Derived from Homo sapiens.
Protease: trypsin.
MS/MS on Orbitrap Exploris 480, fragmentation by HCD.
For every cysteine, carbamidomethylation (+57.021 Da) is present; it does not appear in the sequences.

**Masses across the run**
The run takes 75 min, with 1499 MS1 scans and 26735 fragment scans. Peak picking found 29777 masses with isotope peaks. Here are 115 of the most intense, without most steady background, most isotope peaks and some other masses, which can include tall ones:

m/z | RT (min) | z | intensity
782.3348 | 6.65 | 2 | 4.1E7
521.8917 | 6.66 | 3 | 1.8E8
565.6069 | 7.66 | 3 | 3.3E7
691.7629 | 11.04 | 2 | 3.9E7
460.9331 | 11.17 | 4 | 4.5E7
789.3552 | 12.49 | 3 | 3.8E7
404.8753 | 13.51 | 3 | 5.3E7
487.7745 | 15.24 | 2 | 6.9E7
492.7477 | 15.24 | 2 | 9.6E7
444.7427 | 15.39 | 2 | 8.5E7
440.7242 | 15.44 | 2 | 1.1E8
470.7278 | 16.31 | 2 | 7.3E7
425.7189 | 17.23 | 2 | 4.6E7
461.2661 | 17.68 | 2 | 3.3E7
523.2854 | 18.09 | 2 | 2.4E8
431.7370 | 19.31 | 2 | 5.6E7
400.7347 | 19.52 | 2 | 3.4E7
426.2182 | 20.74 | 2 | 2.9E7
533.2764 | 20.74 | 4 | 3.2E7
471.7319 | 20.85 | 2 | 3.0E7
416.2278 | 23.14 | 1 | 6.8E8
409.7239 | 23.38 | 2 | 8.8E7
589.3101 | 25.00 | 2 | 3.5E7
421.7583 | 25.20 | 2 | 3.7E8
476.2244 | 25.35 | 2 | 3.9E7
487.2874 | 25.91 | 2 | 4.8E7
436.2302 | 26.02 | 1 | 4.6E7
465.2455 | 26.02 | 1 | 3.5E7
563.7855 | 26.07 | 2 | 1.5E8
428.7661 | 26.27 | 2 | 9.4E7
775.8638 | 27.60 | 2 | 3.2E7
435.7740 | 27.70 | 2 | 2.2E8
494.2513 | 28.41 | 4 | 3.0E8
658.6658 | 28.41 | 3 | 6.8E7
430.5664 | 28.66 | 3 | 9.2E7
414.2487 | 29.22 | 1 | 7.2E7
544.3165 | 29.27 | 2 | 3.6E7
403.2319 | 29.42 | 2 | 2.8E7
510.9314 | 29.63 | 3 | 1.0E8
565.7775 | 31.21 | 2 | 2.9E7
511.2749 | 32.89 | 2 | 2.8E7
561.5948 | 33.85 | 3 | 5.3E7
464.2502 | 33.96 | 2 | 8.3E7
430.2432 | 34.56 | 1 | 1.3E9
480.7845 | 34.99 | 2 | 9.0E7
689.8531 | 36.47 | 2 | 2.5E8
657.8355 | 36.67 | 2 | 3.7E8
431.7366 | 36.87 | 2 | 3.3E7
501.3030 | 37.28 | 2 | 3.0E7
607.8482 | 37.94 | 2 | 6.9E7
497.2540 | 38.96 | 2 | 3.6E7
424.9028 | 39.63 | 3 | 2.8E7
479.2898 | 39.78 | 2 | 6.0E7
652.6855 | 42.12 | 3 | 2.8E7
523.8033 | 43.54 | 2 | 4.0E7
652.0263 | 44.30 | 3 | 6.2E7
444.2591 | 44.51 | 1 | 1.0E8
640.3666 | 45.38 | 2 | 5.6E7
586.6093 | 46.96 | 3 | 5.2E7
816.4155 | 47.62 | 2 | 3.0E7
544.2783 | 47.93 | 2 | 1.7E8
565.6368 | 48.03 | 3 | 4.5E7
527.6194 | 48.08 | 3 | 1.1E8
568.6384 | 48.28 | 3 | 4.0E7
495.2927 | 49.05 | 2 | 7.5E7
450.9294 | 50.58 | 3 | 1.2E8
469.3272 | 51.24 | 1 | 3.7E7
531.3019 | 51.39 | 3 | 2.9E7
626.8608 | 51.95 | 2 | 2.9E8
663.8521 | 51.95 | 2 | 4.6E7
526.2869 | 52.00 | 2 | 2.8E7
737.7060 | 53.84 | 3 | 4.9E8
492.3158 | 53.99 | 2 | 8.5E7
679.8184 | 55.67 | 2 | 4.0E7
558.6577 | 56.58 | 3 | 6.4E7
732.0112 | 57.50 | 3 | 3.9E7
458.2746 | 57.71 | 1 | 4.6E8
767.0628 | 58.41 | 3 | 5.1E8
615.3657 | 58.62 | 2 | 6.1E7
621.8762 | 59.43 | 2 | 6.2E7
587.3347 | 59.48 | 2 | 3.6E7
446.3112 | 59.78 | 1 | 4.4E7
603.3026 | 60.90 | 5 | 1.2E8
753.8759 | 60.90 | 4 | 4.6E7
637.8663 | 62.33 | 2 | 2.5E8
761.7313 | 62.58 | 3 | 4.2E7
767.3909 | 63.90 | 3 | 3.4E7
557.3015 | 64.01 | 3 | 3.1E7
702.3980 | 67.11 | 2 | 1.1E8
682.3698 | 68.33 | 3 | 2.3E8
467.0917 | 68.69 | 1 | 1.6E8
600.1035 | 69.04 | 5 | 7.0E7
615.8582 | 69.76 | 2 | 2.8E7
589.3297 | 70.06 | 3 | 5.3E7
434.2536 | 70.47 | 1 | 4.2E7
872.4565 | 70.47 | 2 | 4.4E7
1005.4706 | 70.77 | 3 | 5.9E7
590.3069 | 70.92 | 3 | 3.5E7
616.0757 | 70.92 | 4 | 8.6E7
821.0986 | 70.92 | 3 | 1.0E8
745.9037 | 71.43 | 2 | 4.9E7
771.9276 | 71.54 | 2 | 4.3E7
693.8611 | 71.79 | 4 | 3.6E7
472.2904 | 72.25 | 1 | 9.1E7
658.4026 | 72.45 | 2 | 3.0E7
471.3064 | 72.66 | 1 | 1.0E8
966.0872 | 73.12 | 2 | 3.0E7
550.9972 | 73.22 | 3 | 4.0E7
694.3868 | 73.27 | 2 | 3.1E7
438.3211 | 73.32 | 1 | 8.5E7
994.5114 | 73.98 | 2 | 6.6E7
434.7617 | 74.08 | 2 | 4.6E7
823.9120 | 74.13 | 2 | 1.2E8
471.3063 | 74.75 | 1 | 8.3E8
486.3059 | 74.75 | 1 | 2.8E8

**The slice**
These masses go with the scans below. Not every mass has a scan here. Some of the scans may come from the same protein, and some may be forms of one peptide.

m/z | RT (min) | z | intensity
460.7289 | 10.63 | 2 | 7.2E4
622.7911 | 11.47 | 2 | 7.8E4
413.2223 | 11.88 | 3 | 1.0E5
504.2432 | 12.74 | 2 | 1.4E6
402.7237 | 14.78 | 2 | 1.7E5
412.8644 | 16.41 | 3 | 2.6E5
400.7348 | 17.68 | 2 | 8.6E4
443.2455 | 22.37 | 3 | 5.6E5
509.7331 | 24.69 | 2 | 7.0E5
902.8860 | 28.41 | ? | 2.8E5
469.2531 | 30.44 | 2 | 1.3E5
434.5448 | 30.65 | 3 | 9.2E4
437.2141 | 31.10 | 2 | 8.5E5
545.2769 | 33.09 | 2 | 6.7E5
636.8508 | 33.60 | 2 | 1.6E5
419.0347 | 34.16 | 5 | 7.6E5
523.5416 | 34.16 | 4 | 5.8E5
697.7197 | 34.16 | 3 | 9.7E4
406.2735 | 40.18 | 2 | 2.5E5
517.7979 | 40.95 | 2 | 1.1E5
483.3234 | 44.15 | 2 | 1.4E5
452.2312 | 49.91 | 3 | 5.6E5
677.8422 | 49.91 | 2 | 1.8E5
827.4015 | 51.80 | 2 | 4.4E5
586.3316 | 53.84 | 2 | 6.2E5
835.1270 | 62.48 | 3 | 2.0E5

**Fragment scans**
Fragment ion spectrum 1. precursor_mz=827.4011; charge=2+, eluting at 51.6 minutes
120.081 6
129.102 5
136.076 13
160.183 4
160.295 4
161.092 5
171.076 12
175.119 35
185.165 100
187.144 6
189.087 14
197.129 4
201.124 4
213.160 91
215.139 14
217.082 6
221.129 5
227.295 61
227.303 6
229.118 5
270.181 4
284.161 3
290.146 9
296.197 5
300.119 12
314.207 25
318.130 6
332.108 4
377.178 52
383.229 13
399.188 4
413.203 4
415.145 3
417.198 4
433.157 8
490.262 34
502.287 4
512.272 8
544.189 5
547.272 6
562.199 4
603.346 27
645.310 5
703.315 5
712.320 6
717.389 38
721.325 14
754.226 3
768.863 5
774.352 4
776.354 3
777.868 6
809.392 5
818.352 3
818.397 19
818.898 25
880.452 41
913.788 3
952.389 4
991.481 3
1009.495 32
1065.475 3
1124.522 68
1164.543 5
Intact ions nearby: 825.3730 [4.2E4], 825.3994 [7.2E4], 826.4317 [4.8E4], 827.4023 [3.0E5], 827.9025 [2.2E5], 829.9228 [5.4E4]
Fragment ions:
175.119  y1
290.146  y2
377.178  y3
490.262  y4
603.346  y5
717.389  y6
880.452  y7
1009.495  y8
1124.522  y9
721.325  y12++
777.868  y13++
213.160  b2
314.207  b3
645.310  b6
774.352  b7
1164.543  b10
991.481  y8-H2O
712.320  y12-H2O++
768.863  y13-H2O++
296.197  b3-H2O
383.229  b4-H2O
512.272  b5-H2O
185.165  a2
818.397  prec-H2O++
161.092  int TS-CO
171.076  int TS-H2O
187.144  int LT-CO
189.087  int TS
197.129  int LT-H2O
201.124  int LS
215.139  int LT
217.082  int SE
300.119  int TSE-H2O
318.130  int TSE
332.108  int SED
433.157  int TSED
136.076  imm(Y)
818.898  prec-H2O++ isotope
Putative peptide: VLTSEDEYNLLSDR, 0.99
From: Protein Niban 1 (NIBAN1, Q9BZQ8)

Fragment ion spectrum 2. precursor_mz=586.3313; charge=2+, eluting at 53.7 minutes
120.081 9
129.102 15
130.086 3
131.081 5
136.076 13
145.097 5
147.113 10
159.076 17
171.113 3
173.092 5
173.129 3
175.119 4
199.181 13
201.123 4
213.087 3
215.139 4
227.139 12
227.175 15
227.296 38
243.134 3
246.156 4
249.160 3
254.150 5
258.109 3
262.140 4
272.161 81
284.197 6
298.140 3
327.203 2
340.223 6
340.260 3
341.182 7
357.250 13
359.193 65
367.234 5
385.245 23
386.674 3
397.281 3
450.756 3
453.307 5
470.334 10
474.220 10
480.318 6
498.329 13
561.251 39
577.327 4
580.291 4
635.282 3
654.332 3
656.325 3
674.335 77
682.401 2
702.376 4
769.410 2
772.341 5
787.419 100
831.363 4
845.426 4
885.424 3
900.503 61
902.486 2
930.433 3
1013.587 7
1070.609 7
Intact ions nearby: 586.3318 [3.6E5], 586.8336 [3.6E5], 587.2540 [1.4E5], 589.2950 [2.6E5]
Fragment ions:
147.113  y1
262.140  y2
359.193  y3
474.220  y4
561.251  y5
674.335  y6
787.419  y7
900.503  y8
450.756  y8++
1013.587  y9
1070.609  y10
159.076  b2
272.161  b3
385.245  b4
498.329  b5
129.102  y1-H2O
130.086  y1-NH3
341.182  y3-H2O
656.325  y6-H2O
769.410  y7-H2O
254.150  b3-H2O
367.234  b4-H2O
480.318  b5-H2O
131.081  a2
357.250  a4
470.334  a5
577.327  prec-H2O++
171.113  int GL
173.129  int LS-CO
199.181  int LL-CO
201.123  int LS
213.087  int DP
227.175  int LL
284.197  int GLL
340.260  int LLL
397.281  int GLLL
Putative peptide: TGLLLLSDPDK, 0.99
From: Inter-alpha-trypsin inhibitor heavy chain H4 (ITIH4, Q14624)

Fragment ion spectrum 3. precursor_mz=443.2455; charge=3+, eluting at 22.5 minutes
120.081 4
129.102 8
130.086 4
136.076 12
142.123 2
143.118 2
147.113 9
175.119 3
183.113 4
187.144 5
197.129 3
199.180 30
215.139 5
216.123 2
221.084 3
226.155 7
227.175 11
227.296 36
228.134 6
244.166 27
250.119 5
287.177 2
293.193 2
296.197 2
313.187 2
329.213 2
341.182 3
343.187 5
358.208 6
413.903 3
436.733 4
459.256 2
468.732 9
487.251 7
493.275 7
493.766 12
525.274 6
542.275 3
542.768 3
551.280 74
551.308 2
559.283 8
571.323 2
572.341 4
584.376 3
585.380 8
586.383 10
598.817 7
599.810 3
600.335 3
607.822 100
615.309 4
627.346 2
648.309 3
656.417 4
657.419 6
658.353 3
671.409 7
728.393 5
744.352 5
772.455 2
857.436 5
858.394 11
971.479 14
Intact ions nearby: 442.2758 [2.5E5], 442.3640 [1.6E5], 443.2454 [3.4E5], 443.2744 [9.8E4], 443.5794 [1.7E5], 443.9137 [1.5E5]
Fragment ions:
147.113  y1
244.166  y2
358.208  y3
487.251  y4
600.335  y5
493.766  y8++
551.280  y9++
607.822  y10++
227.175  b2
627.346  b5
728.393  b6
129.102  y1-H2O
130.086  y1-NH3
226.155  y2-H2O
341.182  y3-NH3
542.275  y9-H2O++
542.768  y9-NH3++
598.817  y10-H2O++
199.180  a2
187.144  int TL-CO
197.129  int TL-H2O
215.139  int TL
Putative peptide: LLDRETLENPK, 0.99
From: Cadherin-13 (CDH13, P55290)

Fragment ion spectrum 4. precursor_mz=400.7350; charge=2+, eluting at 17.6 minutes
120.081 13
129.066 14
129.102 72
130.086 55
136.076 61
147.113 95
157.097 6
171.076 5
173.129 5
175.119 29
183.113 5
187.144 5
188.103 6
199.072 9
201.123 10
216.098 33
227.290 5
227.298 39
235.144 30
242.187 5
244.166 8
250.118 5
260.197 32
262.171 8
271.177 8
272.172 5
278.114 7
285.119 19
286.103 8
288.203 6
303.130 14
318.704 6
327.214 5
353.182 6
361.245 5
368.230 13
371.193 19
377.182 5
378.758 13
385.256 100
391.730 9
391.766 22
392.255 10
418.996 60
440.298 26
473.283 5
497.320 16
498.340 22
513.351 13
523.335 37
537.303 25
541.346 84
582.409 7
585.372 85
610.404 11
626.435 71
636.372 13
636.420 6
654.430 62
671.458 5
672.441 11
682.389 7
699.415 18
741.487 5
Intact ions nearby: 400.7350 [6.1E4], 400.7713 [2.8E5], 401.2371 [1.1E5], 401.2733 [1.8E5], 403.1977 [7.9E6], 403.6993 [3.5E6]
Fragment ions:
175.119  y1
288.203  y2
385.256  y3
498.340  y4
585.372  y5
699.415  y6
216.098  b2
303.130  b3
271.177  y2-NH3
368.230  y3-NH3
682.389  y6-NH3
199.072  b2-NH3
285.119  b3-H2O
286.103  b3-NH3
188.103  a2
391.730  prec-H2O++
Putative peptide: TNSLPLR, 0.99
From: Plexin-B2 (PLXNB2, O15031) (or a close relative)

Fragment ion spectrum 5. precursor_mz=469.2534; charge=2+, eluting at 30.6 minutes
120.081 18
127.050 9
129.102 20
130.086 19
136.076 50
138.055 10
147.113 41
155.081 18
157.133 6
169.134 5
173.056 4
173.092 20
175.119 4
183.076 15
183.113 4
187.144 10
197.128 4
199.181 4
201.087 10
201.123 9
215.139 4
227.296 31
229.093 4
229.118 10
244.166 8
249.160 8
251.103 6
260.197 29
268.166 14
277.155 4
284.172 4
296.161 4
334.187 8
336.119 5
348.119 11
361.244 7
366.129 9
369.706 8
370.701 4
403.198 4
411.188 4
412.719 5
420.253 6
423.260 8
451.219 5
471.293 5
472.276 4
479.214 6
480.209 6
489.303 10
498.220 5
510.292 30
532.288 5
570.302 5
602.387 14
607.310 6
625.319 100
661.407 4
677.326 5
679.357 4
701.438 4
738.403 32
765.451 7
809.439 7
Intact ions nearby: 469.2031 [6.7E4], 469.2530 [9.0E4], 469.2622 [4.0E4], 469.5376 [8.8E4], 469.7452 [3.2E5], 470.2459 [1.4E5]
Fragment ions:
147.113  y1
260.197  y2
361.244  y3
489.303  y4
602.387  y5
765.451  y6
173.056  b2
336.119  b3
129.102  y1-H2O
130.086  y1-NH3
471.293  y4-H2O
472.276  y4-NH3
136.076  imm(Y)
Putative peptide: GDYLQTLK, 0.99
From: Protein tweety homolog 2 (TTYH2, Q9BSA4)

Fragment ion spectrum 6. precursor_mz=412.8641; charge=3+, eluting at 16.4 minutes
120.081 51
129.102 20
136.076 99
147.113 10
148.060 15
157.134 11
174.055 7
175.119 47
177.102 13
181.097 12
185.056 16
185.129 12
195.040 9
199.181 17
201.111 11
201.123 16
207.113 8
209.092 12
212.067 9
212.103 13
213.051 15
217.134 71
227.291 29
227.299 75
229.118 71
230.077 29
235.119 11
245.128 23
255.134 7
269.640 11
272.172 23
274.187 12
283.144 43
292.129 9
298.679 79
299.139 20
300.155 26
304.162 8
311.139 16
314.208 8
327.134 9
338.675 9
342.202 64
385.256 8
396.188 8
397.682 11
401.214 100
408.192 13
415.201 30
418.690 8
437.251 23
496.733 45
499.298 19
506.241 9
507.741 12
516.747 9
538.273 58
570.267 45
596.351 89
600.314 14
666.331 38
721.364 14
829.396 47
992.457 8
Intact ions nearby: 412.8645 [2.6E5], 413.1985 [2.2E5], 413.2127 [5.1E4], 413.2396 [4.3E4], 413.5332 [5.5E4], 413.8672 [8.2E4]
Fragment ions:
175.119  y1
304.162  y2
401.214  y3
201.111  y3++
538.273  y4
269.640  y4++
666.331  y5
829.396  y6
415.201  y6++
992.457  y7
496.733  y7++
570.267  y8++
245.128  b2
408.192  b3
418.690  b6++
217.134  a2
235.119  int HP
283.144  int FY-CO
292.129  int YQ
299.139  int YY-CO
311.139  int FY
327.134  int YY
120.081  imm(F)
136.076  imm(Y)
Putative peptide: PFYYQHPER, 0.99
From: Laminin subunit beta-1 (LAMB1, P07942)

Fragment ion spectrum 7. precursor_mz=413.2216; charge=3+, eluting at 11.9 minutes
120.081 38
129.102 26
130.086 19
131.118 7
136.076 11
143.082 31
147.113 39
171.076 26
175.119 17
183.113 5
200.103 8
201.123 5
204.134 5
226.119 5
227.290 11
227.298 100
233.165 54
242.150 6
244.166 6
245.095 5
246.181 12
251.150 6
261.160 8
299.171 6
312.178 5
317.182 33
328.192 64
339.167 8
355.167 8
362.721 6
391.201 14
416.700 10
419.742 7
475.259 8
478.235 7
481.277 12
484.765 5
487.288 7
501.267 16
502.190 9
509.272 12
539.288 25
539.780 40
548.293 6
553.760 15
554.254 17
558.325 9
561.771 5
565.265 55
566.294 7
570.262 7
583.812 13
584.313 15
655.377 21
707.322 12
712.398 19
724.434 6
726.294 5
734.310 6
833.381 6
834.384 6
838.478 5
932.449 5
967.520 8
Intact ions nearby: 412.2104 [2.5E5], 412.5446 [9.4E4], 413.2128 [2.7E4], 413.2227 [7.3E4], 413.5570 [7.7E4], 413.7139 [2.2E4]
Fragment ions:
147.113  y1
246.181  y2
724.434  y6
362.721  y6++
838.478  y7
419.742  y7++
967.520  y8
548.293  y9++
583.812  y10++
143.082  b2
129.102  y1-H2O
130.086  y1-NH3
475.259  y8-H2O++
539.288  y9-H2O++
539.780  y9-NH3++
584.313  y10++ isotope
Putative peptide: AAQENHLEVVK, 0.99
From: Ankyrin-1 (ANK1, P16157) (or a close relative)

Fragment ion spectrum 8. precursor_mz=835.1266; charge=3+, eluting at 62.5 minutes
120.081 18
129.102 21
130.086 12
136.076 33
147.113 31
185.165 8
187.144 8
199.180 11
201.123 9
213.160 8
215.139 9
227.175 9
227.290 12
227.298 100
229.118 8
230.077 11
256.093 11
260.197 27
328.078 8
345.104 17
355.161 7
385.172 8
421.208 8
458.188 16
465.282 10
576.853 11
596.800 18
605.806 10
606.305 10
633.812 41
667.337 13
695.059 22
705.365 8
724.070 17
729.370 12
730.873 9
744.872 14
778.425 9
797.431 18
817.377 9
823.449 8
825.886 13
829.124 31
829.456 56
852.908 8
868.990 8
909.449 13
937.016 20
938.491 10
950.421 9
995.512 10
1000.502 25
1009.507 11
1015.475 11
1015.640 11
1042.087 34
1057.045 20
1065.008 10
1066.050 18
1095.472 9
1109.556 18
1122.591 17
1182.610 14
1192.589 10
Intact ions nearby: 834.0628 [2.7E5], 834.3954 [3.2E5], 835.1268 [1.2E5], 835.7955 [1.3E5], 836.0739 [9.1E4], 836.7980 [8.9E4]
Fragment ions:
147.113  y1
260.197  y2
187.144  y3++
1015.640  y9
576.853  y10++
937.016  y17++
1042.087  y19++
724.070  y20+++
778.425  y21+++
797.431  y22+++
421.208  b4
744.872  b14++
852.908  b16++
909.449  b17++
1009.507  b19++
1066.050  b20++
1122.591  b21++
129.102  y1-H2O
130.086  y1-NH3
667.337  b13-H2O++
1000.502  b19-H2O++
1057.045  b20-H2O++
829.124  prec-H2O+++
829.456  prec-NH3+++
185.165  int IV-CO
199.180  int LL-CO
201.123  int VT
213.160  int IV
215.139  int TL
227.175  int LL
229.118  int DI
136.076  imm(Y)
Putative peptide: LGYSPLHQAAQQGHTDIVTLLLK, 0.90
From: Ankyrin-1 (ANK1, P16157)

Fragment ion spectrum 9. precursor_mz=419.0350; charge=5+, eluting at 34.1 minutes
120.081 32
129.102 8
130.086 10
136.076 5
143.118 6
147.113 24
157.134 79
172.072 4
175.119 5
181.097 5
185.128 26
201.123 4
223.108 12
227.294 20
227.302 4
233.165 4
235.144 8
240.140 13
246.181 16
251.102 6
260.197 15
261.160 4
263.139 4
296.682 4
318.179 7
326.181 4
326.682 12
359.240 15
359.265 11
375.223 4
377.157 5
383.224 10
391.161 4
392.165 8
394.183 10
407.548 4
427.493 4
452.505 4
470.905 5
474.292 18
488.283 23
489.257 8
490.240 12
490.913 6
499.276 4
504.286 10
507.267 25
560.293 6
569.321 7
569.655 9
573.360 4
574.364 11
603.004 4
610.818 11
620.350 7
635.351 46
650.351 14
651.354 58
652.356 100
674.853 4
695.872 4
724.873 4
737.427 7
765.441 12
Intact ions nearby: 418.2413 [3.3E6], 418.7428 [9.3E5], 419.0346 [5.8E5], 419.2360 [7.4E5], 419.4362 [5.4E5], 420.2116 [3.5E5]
Fragment ions:
147.113  y1
246.181  y2
359.265  y3
474.292  y4
318.179  y8+++
499.276  y13+++
569.321  y15+++
603.004  y16+++
172.072  b2
695.872  b13++
129.102  y1-H2O
130.086  y1-NH3
569.655  y15+++ isotope
Putative peptide: NGLTPLHVAVHHNNLDIVK, 0.90
From: Ankyrin-1 (ANK1, P16157)
Apparently also in the isolation window: QHQIIFEAIR, charge 3, m/z 418.90; its peaks: y1 175.119, y3 359.240, b3 394.183, y4 488.283, b4 507.267, b5 620.350, y5 635.351

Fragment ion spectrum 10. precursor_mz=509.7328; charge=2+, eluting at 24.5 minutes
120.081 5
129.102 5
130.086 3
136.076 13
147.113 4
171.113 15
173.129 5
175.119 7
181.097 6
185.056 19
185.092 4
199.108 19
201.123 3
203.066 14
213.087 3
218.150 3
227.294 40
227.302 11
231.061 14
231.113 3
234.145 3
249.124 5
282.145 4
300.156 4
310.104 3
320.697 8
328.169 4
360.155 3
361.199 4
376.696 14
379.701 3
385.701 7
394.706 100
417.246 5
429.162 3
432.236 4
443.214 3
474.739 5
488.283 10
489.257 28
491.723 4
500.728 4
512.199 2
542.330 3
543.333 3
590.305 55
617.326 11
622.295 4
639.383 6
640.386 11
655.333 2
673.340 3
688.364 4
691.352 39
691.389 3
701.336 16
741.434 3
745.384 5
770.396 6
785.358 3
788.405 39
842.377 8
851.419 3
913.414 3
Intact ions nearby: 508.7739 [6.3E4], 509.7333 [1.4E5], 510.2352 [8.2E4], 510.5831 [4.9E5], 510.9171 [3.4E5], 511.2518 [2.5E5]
Fragment ions:
175.119  y1
361.199  y2
432.236  y3
489.257  y4
590.305  y5
691.352  y6
788.405  y7
394.706  y7++
231.061  b2
429.162  b4
673.340  y6-H2O
770.396  y7-H2O
385.701  y7-H2O++
443.214  y8-H2O++
310.104  b3-H2O
512.199  b5-H2O
203.066  a2
500.728  prec-H2O++
171.113  int PT-CO
181.097  int PT-H2O
185.092  int DP-CO
199.108  int PT
213.087  int DP
282.145  int PTT-H2O
300.156  int PTT
Putative peptide: DDPTTGAWR, 0.99
From: Cadherin-13 (CDH13, P55290)

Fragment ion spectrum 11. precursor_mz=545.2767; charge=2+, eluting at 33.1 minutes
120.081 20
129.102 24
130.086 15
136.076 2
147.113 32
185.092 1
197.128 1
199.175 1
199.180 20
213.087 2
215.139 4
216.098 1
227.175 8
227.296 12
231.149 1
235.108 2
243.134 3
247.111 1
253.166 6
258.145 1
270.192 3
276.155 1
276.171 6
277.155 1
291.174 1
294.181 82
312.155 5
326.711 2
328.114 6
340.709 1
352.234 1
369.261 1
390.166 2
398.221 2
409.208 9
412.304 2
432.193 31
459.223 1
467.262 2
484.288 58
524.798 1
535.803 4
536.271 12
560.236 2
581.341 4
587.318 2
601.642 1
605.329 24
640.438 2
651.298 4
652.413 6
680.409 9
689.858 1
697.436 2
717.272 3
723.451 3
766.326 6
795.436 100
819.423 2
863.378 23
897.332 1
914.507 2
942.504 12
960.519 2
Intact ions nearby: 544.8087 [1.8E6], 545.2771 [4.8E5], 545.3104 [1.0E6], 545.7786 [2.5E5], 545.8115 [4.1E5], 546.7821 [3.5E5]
Fragment ions:
147.113  y1
276.155  y2
536.271  y4
651.298  y5
766.326  y6
863.378  y7
432.193  y7++
227.175  b2
129.102  y1-H2O
130.086  y1-NH3
258.145  y2-H2O
199.180  a2
328.114  int PDD
390.166  int PYE
717.272  int PDDPYE
136.076  imm(Y)
Putative peptide: LLPDDPYEK, 0.99
From: Glutathione S-transferase omega-1 (GSTO1, P78417)

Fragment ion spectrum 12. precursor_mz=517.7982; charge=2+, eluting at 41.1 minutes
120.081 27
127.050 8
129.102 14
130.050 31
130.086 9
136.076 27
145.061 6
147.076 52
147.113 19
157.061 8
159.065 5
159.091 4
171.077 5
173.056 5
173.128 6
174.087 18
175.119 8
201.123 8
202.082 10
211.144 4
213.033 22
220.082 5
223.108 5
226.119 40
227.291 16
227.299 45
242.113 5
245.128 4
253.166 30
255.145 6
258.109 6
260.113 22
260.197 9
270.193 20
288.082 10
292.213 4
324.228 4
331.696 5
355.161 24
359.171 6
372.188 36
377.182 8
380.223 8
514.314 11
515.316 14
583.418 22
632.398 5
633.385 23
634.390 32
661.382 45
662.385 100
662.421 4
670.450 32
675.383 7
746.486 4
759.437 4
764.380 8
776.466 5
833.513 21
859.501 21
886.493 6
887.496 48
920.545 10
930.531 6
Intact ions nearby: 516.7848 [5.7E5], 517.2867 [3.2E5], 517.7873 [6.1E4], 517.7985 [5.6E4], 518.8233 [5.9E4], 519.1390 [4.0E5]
Fragment ions:
147.113  y1
260.197  y2
583.418  y5
292.213  y5++
670.450  y6
833.513  y7
920.545  y8
202.082  b2
129.102  y1-H2O
130.086  y1-NH3
174.087  a2
136.076  imm(Y)
Putative peptide: NSYSPLLLK, 0.99
From: NPC intracellular cholesterol transporter 1 (NPC1, O15118)
Apparently also in the isolation window: IRPFFPQQ, charge 2, m/z 516.78; its peaks: y1 147.076, b2 270.193, y3 372.188, b4 514.314, b5 661.382, b7 886.493

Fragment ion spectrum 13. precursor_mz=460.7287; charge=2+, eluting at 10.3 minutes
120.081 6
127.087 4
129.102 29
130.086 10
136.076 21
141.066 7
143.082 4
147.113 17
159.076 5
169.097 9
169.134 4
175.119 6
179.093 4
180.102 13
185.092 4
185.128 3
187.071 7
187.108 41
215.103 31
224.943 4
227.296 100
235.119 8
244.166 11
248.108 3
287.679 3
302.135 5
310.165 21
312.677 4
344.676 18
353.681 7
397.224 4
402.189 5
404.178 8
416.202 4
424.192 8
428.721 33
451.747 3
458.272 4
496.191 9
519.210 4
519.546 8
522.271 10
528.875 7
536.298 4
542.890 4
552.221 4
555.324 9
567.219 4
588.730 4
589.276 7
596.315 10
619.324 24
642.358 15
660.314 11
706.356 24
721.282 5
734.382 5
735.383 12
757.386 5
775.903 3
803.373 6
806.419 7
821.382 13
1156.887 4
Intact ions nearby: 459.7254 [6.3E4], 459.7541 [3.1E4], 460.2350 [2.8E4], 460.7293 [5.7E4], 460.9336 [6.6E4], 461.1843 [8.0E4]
Fragment ions:
175.119  y1
522.271  y4
619.324  y5
310.165  y5++
706.356  y6
353.681  y6++
821.382  y7
215.103  b2
302.135  b3
458.272  y4-CH4SO
555.324  y5-CH4SO
642.358  y6-CH4SO
344.676  y6-H2O++
757.386  y7-CH4SO
803.373  y7-H2O
402.189  y7-H2O++
187.108  a2
Putative peptide: VDSPM[+15.9949]LSR, 0.70; alternatively VDSPTM[+15.9949]VR, 0.05
More than one sequence is compatible with the scan.

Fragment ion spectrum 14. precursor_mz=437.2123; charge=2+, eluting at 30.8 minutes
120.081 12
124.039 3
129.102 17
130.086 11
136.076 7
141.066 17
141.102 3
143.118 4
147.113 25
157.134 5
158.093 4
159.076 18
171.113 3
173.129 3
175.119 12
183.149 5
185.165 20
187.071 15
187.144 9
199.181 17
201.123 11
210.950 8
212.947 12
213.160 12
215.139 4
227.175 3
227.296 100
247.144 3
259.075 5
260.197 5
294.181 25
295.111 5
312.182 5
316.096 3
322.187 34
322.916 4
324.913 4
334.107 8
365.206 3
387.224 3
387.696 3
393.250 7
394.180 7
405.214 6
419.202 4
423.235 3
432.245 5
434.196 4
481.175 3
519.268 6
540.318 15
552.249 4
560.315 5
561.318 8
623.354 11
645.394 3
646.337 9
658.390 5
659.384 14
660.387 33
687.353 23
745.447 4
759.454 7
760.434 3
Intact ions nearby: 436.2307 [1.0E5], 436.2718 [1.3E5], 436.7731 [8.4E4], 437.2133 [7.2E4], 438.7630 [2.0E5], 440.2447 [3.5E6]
Fragment ions:
147.113  y1
294.181  y2
393.250  y3
540.318  y4
687.353  y5
187.071  b2
334.107  b3
481.175  b4
129.102  y1-H2O
130.086  y1-NH3
623.354  y5-CH4SO
316.096  b3-H2O
159.076  a2
405.214  prec-CH4SO++
394.180  int M[+15.9949]FV
120.081  imm(F)
Putative peptide: GEM[+15.9949]FVFK, 0.99
From: Matrix metalloproteinase-14 (MMP14, P50281) (or a close relative)

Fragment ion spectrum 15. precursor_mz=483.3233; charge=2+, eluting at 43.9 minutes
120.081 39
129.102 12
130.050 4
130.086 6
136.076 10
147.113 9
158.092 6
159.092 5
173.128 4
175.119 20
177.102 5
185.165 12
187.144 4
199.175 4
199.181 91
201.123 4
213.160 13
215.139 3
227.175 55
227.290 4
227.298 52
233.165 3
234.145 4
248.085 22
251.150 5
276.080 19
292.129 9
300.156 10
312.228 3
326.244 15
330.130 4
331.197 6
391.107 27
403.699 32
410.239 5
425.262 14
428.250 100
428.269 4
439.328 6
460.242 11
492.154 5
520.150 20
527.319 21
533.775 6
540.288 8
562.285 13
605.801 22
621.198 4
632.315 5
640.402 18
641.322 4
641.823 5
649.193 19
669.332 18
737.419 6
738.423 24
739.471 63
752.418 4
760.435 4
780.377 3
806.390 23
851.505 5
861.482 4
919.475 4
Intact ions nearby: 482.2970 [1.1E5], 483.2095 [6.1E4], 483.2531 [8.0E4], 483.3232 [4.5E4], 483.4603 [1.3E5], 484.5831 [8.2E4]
Fragment ions:
147.113  y1
234.145  y2
331.197  y3
428.250  y4
527.319  y5
640.402  y6
739.471  y7
227.175  b2
326.244  b3
439.328  b4
129.102  y1-H2O
130.086  y1-NH3
410.239  y4-H2O
199.181  a2
185.165  int IV-CO
213.160  int IV
312.228  int VLV
Putative peptide: LIVLVPPSK, 0.95
From: Junctional adhesion molecule A (F11R, Q9Y624) (or a close relative)

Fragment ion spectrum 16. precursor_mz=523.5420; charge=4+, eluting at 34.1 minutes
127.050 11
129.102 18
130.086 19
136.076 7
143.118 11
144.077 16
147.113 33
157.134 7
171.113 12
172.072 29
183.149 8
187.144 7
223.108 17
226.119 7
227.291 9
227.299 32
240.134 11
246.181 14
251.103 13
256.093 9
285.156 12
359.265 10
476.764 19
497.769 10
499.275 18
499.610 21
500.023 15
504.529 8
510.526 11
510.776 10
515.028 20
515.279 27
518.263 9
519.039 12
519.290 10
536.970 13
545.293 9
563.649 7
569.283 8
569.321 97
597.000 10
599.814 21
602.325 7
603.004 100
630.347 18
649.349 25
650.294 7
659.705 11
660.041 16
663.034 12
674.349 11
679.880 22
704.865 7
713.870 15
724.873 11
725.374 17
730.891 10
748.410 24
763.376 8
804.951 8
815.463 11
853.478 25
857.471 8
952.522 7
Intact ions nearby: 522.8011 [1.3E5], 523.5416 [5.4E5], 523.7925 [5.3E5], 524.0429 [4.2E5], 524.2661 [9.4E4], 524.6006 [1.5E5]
Same neutral mass as scan 9, at another charge and at about the same time. Shared peaks include that scan's b2, y1, y2, y3, y13+++, y15+++ and y16+++.
Fragment ions:
147.113  y1
246.181  y2
359.265  y3
815.463  y7
952.522  y8
476.764  y8++
545.293  y9++
630.347  y11++
679.880  y12++
748.410  y13++
499.275  y13+++
804.951  y14++
536.970  y14+++
853.478  y15++
569.321  y15+++
603.004  y16+++
659.705  y18+++
172.072  b2
285.156  b3
129.102  y1-H2O
130.086  y1-NH3
144.077  a2
519.039  prec-H2O++++
519.290  prec-NH3++++
143.118  int GL-CO
171.113  int GL
499.610  y13+++ isotope
660.041  y18+++ isotope
Putative peptide: NGLTPLHVAVHHNNLDIVK, 0.99
From: Ankyrin-1 (ANK1, P16157)

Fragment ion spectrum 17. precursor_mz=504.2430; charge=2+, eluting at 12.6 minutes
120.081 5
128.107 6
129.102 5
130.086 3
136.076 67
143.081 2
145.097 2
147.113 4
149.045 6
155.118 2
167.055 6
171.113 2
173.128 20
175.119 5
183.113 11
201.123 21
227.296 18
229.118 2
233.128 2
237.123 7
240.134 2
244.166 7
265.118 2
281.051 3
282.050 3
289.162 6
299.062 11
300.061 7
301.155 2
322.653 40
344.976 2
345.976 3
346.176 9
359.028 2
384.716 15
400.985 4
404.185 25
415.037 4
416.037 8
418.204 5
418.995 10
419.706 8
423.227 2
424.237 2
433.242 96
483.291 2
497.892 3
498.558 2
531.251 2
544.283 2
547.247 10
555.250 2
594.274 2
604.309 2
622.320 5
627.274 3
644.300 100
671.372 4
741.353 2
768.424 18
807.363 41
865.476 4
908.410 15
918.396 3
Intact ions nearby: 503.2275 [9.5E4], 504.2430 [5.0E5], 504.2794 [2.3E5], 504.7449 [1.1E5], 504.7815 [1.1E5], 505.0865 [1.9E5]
Fragment ions:
175.119  y1
289.162  y2
418.204  y3
547.247  y4
644.300  y5
322.653  y5++
807.363  y6
404.185  y6++
908.410  y7
201.123  b2
265.118  y4-H2O++
627.274  y5-NH3
183.113  b2-H2O
346.176  b3-H2O
173.128  a2
136.076  imm(Y)
Putative peptide: VTYPEENR, 0.99
From: Urea transporter 1 (SLC14A1, Q13336)

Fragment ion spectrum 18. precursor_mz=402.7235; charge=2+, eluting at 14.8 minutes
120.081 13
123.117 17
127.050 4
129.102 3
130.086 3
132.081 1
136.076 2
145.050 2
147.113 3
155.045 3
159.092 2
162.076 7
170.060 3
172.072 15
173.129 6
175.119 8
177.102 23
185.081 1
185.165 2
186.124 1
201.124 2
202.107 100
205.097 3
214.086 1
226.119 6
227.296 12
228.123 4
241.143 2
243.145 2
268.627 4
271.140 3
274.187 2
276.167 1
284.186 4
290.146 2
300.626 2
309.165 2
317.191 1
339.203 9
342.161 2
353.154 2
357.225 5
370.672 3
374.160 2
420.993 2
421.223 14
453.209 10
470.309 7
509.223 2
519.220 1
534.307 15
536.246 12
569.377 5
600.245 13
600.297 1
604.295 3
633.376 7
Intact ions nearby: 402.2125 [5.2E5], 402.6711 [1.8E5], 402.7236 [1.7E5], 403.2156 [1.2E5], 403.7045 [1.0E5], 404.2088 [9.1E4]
Fragment ions:
175.119  y1
274.187  y2
421.223  y3
534.307  y4
633.376  y5
317.191  y5++
172.072  b2
271.140  b3
357.225  y3-CH4SO
470.309  y4-CH4SO
569.377  y5-CH4SO
155.045  b2-NH3
243.145  a3
Putative peptide: GNVIM[+15.9949]VR, 0.99
From: Ankyrin-1 (ANK1, P16157)

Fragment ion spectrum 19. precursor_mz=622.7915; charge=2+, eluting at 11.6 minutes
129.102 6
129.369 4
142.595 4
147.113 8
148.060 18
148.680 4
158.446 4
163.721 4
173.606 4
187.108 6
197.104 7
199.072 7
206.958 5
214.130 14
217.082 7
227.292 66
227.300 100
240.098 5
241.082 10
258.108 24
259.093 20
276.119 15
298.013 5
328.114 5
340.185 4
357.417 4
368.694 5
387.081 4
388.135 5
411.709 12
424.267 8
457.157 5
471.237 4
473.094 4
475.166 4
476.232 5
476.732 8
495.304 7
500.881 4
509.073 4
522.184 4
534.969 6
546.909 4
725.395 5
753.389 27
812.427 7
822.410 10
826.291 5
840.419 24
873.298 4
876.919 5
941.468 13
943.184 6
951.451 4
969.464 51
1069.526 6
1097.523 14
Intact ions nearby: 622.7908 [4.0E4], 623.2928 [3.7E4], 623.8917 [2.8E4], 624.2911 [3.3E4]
Fragment ions:
148.060  y1
276.119  y2
214.130  b2
424.267  b4
495.304  b5
753.389  b7
840.419  b8
969.464  b9
1097.523  b10
258.108  y2-H2O
259.093  y2-NH3
388.135  y3-NH3
475.166  y4-NH3
197.104  b2-NH3
822.410  b8-H2O
411.709  b8-H2O++
951.451  b9-H2O
476.232  b9-H2O++
725.395  a7
812.427  a8
941.468  a9
1069.526  a10
199.072  int ES-H2O
217.082  int ES
Putative peptide: GRPLAEESEQE, 0.99
From: Solute carrier family 35 member F6 (SLC35F6, Q8N357)

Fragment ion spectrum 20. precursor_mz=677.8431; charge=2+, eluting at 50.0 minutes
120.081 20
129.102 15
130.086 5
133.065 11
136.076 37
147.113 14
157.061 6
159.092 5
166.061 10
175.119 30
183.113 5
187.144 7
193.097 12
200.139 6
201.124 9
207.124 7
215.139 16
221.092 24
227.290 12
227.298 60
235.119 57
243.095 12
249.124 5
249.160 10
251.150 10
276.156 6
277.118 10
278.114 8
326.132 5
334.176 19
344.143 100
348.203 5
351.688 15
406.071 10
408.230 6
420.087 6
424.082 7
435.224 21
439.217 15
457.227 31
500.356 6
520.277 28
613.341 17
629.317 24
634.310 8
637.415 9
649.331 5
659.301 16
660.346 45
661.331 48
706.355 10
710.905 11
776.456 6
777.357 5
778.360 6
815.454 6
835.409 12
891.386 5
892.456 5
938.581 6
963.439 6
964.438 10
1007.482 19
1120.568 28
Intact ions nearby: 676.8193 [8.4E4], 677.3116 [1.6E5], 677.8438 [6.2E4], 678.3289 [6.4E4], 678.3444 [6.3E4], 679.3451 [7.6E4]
Fragment ions:
147.113  y1
276.156  y2
520.277  y4
706.355  y5
892.456  y7
1007.482  y8
1120.568  y9
629.317  y10++
235.119  b2
348.203  b3
649.331  b6
835.409  b7
129.102  y1-H2O
130.086  y1-NH3
207.124  a2
120.081  imm(F)
159.092  imm(W)
Putative peptide: PHIDSVWPFEK, 0.99
From: Synaptic vesicle membrane protein VAT-1 homolog (VAT1, Q99536)

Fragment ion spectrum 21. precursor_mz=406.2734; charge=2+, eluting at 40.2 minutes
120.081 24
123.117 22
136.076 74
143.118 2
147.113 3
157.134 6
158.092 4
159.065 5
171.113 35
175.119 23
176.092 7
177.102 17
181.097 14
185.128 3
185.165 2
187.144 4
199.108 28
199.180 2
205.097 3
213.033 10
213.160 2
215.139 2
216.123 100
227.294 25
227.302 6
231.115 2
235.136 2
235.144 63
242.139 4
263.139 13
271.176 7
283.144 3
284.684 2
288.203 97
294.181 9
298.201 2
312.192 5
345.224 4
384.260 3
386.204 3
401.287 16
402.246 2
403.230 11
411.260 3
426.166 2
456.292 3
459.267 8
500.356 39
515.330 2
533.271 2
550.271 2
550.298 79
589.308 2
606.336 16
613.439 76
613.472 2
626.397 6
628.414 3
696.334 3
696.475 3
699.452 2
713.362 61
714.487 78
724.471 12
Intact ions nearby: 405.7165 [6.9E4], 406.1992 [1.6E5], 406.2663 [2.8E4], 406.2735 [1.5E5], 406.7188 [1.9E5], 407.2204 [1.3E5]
Fragment ions:
175.119  y1
288.203  y2
401.287  y3
500.356  y4
613.439  y5
714.487  y6
199.108  b2
312.192  b3
411.260  b4
158.092  y1-NH3
271.176  y2-NH3
384.260  y3-NH3
696.475  y6-H2O
181.097  b2-H2O
294.181  b3-H2O
171.113  a2
185.165  int LV-CO
187.144  int TL-CO
213.160  int LV
215.139  int TL
Putative peptide: PTLVILR, 0.99
From: Actin-related protein 2/3 complex subunit 1B (ARPC1B, O15143) (or a close relative)

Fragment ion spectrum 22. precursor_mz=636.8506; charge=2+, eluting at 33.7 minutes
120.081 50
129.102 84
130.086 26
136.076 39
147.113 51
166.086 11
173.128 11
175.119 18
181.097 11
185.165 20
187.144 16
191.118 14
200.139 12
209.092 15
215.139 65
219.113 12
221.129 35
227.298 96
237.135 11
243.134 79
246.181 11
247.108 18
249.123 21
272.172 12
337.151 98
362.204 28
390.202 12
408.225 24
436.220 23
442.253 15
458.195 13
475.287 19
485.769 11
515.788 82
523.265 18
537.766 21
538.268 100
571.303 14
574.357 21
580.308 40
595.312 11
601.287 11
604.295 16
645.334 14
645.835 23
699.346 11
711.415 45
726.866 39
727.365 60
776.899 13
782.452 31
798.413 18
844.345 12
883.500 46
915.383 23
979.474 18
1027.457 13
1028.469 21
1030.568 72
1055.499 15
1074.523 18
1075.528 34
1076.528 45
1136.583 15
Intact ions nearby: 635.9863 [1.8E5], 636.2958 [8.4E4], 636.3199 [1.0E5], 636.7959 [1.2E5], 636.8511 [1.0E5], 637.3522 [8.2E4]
Fragment ions:
147.113  y1
362.204  y3
475.287  y4
574.357  y5
711.415  y6
782.452  y7
883.500  y8
442.253  y8++
1030.568  y9
515.788  y9++
580.308  y10++
243.134  b2
390.202  b3
699.346  b6
798.413  b7
129.102  y1-H2O
130.086  y1-NH3
571.303  y10-H2O++
215.139  a2
120.081  imm(F)
Putative peptide: LEFTAHVLSQK, 0.99
From: Olfactomedin-4 (OLFM4, Q6UX06)

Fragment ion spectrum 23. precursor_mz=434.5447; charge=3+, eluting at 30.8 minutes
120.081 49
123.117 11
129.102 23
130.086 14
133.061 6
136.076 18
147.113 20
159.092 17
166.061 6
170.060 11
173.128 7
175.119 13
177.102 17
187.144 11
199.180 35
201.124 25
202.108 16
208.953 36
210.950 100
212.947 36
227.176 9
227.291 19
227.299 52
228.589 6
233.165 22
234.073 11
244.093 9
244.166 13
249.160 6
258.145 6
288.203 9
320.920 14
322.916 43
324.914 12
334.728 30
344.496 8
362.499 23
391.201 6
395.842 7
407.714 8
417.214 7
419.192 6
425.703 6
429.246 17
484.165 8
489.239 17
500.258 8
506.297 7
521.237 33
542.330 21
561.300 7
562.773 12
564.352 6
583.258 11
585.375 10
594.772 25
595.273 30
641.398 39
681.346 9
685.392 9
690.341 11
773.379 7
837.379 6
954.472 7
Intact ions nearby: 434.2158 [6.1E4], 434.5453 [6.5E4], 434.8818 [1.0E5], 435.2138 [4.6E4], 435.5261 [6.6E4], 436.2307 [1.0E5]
Fragment ions:
147.113  y1
561.300  y4
690.341  y5
837.379  y6
419.192  y6++
521.237  y8++
594.772  y9++
129.102  y1-H2O
130.086  y1-NH3
773.379  y6-CH4SO
489.239  y8-CH4SO++
562.773  y9-CH4SO++
233.165  a2
120.081  imm(F)
595.273  y9++ isotope
Putative peptide: IFGFM[+15.9949]EEERK, 0.99
From: Macrophage mannose receptor 1 (MRC1, P22897)

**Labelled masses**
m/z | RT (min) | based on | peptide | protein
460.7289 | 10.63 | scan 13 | VDSPM[+15.9949]LSR (uncertain) | -
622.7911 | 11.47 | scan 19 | GRPLAEESEQE | SLC35F6
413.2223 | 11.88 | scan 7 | AAQENHLEVVK | ANK1 (or a close relative)
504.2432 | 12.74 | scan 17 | VTYPEENR | SLC14A1
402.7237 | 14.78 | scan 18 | GNVIM[+15.9949]VR | ANK1
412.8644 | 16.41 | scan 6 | PFYYQHPER | LAMB1
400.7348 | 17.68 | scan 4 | TNSLPLR | PLXNB2 (or a close relative)
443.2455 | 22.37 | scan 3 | LLDRETLENPK | CDH13
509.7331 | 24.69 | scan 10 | DDPTTGAWR | CDH13
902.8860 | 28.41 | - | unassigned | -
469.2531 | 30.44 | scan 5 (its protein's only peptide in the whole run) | GDYLQTLK | TTYH2 (rests on one peptide)
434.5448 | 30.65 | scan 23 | IFGFM[+15.9949]EEERK | MRC1
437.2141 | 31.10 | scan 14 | GEM[+15.9949]FVFK | MMP14 (or a close relative)
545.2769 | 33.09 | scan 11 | LLPDDPYEK | GSTO1
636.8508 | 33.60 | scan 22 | LEFTAHVLSQK | OLFM4
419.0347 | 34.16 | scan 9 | NGLTPLHVAVHHNNLDIVK | ANK1
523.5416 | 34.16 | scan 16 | NGLTPLHVAVHHNNLDIVK | ANK1
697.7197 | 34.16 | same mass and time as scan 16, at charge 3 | NGLTPLHVAVHHNNLDIVK | ANK1
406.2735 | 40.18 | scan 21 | PTLVILR | ARPC1B (or a close relative)
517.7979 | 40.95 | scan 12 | NSYSPLLLK | NPC1
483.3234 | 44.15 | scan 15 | LIVLVPPSK | F11R (or a close relative)
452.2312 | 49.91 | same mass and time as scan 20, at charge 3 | PHIDSVWPFEK | VAT1
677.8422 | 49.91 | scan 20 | PHIDSVWPFEK | VAT1
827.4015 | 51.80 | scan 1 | VLTSEDEYNLLSDR | NIBAN1
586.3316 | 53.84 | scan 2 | TGLLLLSDPDK | ITIH4
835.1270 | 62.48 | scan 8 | LGYSPLHQAAQQGHTDIVTLLLK | ANK1

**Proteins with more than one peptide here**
- Scans 3 and 10: 2 peptides of Cadherin-13 (CDH13, P55290). These scans cover residues 316-326 and 389-397 of its 713 residues.
- Scans 7, 8, 9, 16 and 18: 4 peptides of Ankyrin-1 (ANK1, P16157). These scans cover residues 118-128, 250-256, 568-586 and 733-755 of its 1881 residues. 1 of the peptides could also come from a close relative.